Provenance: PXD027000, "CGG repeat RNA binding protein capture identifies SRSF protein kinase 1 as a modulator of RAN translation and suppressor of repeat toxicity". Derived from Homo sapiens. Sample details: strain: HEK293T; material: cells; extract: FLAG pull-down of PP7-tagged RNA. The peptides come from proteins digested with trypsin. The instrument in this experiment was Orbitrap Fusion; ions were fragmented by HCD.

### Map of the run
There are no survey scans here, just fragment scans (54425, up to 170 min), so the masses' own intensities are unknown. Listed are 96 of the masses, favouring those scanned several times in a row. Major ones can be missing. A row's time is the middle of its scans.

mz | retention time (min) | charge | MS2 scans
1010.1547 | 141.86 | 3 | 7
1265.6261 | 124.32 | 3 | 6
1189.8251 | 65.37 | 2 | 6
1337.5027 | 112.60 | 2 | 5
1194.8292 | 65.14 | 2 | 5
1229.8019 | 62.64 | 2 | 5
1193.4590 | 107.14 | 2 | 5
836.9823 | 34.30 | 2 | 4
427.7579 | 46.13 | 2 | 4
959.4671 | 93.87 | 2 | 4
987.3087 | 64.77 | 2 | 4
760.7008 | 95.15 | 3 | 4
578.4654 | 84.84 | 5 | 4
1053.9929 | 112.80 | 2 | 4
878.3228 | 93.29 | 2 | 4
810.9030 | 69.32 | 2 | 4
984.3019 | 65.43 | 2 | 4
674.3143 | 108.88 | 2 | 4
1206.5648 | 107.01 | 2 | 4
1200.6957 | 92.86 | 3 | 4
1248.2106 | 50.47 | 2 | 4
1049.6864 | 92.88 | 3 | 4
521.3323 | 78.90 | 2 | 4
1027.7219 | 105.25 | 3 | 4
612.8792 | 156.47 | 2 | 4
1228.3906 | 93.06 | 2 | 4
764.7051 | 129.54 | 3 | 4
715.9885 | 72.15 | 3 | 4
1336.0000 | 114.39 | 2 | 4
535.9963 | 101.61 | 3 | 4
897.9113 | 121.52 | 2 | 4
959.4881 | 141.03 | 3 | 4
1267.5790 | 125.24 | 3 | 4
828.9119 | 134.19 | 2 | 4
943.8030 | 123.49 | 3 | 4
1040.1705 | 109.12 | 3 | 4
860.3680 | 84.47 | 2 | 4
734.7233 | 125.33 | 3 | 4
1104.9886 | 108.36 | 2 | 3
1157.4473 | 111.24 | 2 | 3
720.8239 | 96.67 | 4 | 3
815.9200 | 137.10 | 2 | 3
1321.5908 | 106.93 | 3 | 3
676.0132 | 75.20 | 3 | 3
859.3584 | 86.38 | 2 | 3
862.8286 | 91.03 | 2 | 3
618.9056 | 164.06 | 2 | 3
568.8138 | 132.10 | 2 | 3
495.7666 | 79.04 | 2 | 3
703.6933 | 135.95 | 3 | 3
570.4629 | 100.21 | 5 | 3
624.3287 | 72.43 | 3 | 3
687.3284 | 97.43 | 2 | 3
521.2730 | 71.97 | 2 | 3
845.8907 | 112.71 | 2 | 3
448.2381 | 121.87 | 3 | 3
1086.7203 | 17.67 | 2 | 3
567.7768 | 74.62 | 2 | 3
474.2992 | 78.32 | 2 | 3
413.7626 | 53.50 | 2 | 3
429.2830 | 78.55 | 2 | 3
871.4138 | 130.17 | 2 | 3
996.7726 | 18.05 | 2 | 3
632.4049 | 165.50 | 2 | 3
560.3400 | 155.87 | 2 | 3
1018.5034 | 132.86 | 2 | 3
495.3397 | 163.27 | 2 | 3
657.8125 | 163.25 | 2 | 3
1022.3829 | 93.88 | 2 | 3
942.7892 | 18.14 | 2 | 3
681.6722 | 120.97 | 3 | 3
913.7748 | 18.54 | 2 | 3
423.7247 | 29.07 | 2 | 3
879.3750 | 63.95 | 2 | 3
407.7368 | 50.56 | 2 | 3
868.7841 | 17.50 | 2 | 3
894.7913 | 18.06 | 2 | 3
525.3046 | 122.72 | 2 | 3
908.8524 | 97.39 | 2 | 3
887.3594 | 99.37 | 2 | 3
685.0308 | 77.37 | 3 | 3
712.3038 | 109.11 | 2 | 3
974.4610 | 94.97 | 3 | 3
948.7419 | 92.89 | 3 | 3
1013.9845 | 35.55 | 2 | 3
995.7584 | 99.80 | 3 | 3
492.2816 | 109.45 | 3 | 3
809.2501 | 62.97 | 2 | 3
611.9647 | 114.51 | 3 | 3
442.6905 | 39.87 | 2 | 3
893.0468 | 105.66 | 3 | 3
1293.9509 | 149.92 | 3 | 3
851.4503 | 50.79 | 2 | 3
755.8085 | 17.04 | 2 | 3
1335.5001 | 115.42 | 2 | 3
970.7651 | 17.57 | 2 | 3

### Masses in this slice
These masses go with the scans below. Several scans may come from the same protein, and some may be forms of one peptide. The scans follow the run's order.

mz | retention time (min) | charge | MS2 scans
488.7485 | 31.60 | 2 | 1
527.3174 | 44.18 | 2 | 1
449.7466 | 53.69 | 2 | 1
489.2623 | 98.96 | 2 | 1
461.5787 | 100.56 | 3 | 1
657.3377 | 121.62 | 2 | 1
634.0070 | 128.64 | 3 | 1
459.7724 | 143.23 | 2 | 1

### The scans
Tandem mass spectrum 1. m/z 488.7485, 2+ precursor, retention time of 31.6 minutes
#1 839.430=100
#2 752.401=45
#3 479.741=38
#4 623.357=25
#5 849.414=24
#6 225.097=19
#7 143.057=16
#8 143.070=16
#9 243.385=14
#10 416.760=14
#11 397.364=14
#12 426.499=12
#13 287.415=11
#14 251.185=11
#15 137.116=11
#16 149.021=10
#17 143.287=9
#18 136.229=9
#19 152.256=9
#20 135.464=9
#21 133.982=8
Match: HSEAATAQR(+6.02) (likely, 80%); alternatively anything else (long shot, 20%)
From: Heterogeneous nuclear ribonucleoprotein D0 (HNRNPD, Q14103), if the peptide is right
Peak assignments: y6 (623.357); y7 (752.401); y8 (839.430); b2 (225.097); parent-18^2+ (479.741)

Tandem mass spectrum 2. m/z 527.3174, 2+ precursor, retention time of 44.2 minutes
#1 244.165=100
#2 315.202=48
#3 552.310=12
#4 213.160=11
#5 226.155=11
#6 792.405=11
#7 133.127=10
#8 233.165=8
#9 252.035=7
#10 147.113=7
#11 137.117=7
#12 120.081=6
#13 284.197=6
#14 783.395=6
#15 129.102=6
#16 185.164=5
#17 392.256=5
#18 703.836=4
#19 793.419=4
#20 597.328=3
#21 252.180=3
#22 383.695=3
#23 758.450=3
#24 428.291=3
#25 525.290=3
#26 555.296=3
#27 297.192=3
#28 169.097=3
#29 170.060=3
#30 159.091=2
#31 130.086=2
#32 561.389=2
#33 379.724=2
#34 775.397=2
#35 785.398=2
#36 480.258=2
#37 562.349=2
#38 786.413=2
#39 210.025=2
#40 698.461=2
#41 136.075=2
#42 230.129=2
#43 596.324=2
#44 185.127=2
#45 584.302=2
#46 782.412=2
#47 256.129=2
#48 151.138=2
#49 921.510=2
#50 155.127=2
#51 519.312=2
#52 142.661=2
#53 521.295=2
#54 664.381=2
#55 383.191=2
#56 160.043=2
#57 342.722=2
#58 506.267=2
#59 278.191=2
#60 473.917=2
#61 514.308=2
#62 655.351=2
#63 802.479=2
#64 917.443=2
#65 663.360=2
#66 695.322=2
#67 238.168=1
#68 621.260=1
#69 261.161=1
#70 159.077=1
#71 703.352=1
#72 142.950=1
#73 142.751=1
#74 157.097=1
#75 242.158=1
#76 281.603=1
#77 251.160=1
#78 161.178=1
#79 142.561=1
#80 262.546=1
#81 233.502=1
Match: no confident match

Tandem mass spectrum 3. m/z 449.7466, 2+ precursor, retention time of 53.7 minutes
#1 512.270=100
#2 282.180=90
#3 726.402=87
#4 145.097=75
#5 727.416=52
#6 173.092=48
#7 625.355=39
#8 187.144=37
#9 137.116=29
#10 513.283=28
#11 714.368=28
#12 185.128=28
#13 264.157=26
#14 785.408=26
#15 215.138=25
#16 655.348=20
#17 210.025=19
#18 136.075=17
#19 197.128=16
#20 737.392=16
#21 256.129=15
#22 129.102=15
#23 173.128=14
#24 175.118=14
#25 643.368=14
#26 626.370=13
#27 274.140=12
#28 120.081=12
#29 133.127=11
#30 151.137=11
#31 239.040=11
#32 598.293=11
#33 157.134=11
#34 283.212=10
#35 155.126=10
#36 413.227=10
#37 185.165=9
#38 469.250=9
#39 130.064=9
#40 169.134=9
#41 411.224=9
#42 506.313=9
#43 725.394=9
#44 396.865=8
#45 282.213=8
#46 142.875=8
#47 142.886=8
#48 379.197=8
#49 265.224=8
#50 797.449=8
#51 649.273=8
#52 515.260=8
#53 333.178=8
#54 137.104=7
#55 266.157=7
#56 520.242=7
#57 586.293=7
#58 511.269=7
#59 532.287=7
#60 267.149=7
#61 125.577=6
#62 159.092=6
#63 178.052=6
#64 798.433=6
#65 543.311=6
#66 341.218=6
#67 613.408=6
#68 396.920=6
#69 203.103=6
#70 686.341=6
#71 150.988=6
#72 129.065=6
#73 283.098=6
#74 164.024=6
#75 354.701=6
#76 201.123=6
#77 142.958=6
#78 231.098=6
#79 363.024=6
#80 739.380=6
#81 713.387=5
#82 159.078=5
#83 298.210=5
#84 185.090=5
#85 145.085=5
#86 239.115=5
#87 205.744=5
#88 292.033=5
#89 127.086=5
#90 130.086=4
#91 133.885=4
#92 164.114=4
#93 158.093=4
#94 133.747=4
Match: TATITEPR(+10.01) (near certain, 99%)
From: 116 kDa U5 small nuclear ribonucleoprotein component (EFTUD2, Q15029)
Peak assignments: y1 (185.128); y2 (282.180); y3 (411.224); y4 (512.270); y5 (625.355); y6 (726.402); b2 (173.092); b3 (274.140); b7 (714.368); y6-18^2+ (354.701); b3-18 (256.129); a2 (145.097)

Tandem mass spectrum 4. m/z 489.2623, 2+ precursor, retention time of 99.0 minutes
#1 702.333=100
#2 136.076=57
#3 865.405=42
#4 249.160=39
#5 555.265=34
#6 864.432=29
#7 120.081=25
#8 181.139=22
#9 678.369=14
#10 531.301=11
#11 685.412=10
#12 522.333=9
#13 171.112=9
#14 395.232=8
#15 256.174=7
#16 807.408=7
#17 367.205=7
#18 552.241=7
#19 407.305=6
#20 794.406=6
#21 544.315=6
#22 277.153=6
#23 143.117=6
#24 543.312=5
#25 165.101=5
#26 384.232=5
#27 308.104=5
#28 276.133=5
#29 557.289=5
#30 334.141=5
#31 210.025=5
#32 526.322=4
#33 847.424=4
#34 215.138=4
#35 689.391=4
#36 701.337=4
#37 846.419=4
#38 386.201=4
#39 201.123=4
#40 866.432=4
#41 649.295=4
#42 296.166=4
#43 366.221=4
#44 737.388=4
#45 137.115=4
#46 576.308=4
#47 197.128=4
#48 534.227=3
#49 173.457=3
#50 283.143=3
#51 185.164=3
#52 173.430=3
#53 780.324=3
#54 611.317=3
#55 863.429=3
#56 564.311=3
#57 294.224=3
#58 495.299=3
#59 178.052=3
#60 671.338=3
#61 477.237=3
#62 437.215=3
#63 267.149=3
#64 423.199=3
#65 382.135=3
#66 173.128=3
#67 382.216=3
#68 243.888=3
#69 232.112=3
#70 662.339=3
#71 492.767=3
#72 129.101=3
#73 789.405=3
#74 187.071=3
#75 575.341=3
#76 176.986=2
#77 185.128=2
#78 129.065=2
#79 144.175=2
Match: LGEFFQTK(+8.01) (near certain, 99%)
From: 116 kDa U5 small nuclear ribonucleoprotein component (EFTUD2, Q15029)
Peak assignments: y2 (256.174); y3 (384.232); y4 (531.301); y5 (678.369); y6 (807.408); y7 (864.432); b2 (171.112); y1-18 (137.115); y3-18 (366.221); y3-17 (367.205); y6-18 (789.405); y7-18 (846.419); a2 (143.117); int. GEF (334.141); int. FFQ (423.199); int. EFFQ (552.241); F immonium (120.081); y7-18 M+1 (847.424)

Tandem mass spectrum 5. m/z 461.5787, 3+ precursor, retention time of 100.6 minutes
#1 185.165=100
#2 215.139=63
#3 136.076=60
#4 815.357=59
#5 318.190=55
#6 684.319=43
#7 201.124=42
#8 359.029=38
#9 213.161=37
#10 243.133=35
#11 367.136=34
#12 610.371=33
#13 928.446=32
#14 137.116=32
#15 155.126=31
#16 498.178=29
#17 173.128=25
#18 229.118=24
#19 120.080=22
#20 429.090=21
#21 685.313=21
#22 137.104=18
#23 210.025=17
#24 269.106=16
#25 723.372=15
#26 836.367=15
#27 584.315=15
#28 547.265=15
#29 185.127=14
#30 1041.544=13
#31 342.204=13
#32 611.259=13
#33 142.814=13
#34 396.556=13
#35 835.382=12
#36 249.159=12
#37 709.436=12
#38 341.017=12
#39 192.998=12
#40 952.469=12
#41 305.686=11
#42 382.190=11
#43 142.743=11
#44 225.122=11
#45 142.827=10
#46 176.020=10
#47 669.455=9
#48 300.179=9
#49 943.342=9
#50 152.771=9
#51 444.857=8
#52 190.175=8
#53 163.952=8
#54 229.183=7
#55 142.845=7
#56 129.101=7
Match: LVELLMHNDYK(+8.01) (near certain, 99%)
From: Importin subunit alpha-5 (KPNA1, P52294) (or a close relative)
Peak assignments: y1 (155.126); y2 (318.190); y4 (547.265); y5 (684.319); y6 (815.357); y7 (928.446); y8 (1041.544); b2 (213.161); b3 (342.204); y1-18 (137.116); y2-18 (300.179); a2 (185.165); int. HND (367.136); int. LMH (382.190); int. MHND (498.178); Y immonium (136.076)

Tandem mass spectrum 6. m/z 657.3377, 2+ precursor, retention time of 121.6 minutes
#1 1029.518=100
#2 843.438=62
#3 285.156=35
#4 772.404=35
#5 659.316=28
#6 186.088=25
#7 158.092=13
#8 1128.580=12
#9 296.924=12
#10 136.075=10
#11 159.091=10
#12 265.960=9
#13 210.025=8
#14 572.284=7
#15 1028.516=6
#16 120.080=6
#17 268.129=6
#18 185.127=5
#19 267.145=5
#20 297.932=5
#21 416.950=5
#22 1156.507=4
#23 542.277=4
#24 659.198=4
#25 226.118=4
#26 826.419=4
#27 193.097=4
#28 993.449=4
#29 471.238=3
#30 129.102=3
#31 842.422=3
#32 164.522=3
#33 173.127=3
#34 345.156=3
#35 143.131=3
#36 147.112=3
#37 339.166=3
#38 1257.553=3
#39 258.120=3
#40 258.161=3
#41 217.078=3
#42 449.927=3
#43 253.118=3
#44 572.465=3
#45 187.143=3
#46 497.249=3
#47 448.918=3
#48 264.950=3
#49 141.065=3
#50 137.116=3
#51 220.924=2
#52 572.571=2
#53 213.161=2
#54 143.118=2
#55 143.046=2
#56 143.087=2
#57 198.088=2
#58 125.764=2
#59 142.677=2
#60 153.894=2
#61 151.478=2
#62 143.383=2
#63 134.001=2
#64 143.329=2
Match: NAVWALSNLC(+57.02)R(+10.01) (near certain, 99%)
From: Importin subunit alpha-5 (KPNA1, P52294) (or a close relative)
Peak assignments: y1 (185.127); y2 (345.156); y4 (572.284); y5 (659.316); y6 (772.404); y7 (843.438); y8 (1029.518); y9 (1128.580); b2 (186.088); b3 (285.156); b4 (471.238); b5 (542.277); y7-17 (826.419); b3-18 (267.145); b3-17 (268.129); a2 (158.092); W immonium (159.091)

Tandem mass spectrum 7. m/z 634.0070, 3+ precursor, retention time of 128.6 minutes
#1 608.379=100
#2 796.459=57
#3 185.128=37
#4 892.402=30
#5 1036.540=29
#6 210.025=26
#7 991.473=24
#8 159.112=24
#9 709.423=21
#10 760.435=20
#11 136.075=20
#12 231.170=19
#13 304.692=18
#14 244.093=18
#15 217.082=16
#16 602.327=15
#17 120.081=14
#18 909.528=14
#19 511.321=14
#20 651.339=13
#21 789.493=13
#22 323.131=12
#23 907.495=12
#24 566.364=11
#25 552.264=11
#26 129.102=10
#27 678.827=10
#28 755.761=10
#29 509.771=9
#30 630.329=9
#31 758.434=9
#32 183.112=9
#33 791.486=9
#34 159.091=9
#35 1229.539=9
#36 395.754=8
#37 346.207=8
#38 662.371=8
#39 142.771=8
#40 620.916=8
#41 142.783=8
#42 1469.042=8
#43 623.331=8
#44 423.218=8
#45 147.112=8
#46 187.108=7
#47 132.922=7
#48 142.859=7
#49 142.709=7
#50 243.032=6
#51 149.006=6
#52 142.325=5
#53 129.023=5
Match: EPNPPIDEVISTPGVVAR(+10.01) (very likely, 90%)
From: Importin subunit alpha-5 (KPNA1, P52294)
Peak assignments: y1 (185.128); y5 (511.321); y6 (608.379); y6^2+ (304.692); y7 (709.423); y8 (796.459); y9 (909.528); b8 (892.402); b9 (991.473); y7-18^2+ (346.207); b3-18 (323.131); b6-18 (630.329); int. PPIDE (552.264); int. PPIDEV (651.339)

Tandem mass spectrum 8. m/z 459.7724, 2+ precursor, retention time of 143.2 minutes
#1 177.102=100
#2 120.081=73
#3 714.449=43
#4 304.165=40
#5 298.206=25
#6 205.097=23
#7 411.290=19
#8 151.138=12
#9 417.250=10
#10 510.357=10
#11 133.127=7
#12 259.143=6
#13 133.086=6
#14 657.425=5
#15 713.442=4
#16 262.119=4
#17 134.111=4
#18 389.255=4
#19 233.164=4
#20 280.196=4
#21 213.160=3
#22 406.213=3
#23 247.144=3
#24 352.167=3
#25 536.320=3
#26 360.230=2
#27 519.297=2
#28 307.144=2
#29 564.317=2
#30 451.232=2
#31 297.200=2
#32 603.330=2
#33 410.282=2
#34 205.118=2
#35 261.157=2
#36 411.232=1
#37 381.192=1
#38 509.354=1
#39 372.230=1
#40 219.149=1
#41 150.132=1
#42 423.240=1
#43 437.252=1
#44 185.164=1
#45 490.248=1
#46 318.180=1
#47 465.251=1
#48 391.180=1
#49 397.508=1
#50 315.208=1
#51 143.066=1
Match: GFGFVLFK(+4.03) (near certain, 99%)
From: Heterogeneous nuclear ribonucleoprotein D0 (HNRNPD, Q14103) (or a close relative)
Peak assignments: y1 (151.138); y2 (298.206); y3 (411.290); y4 (510.357); y5 (657.425); y6 (714.449); b2 (205.097); b3 (262.119); y1-18 (133.127); y1-17 (134.111); y2-18 (280.196); b4-18 (391.180); b5-18 (490.248); b6-18 (603.330); a2 (177.102); int. VL-28 (185.164); int. VL (213.160); int. FV-28 (219.149); int. FV (247.144); int. GFV (304.165); int. FGF (352.167); int. FVL (360.230); int. GFVL (417.250); int. FGFV (451.232); F immonium (120.081)

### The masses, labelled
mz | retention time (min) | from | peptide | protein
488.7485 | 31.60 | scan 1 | HSEAATAQR(+6.02) (uncertain) | HNRNPD, if the peptide is right
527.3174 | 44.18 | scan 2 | no label | -
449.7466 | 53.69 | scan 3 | TATITEPR(+10.01) | EFTUD2
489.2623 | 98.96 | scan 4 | LGEFFQTK(+8.01) | EFTUD2
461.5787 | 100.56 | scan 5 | LVELLMHNDYK(+8.01) | KPNA1 (or a close relative)
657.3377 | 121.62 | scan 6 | NAVWALSNLC(+57.02)R(+10.01) | KPNA1 (or a close relative)
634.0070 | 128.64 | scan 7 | EPNPPIDEVISTPGVVAR(+10.01) | KPNA1
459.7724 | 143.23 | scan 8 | GFGFVLFK(+4.03) | HNRNPD (or a close relative)

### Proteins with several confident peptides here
- Scans 3 and 4: 2 peptides of 116 kDa U5 small nuclear ribonucleoprotein component (EFTUD2, Q15029). These scans cover residues 562-569 and 714-721 of its 972 residues.
- Scans 5, 6 and 7: 3 peptides of Importin subunit alpha-5 (KPNA1, P52294). These scans cover residues 113-130, 231-241 and 301-311 of its 538 residues. 2 of the peptides could also come from a close relative.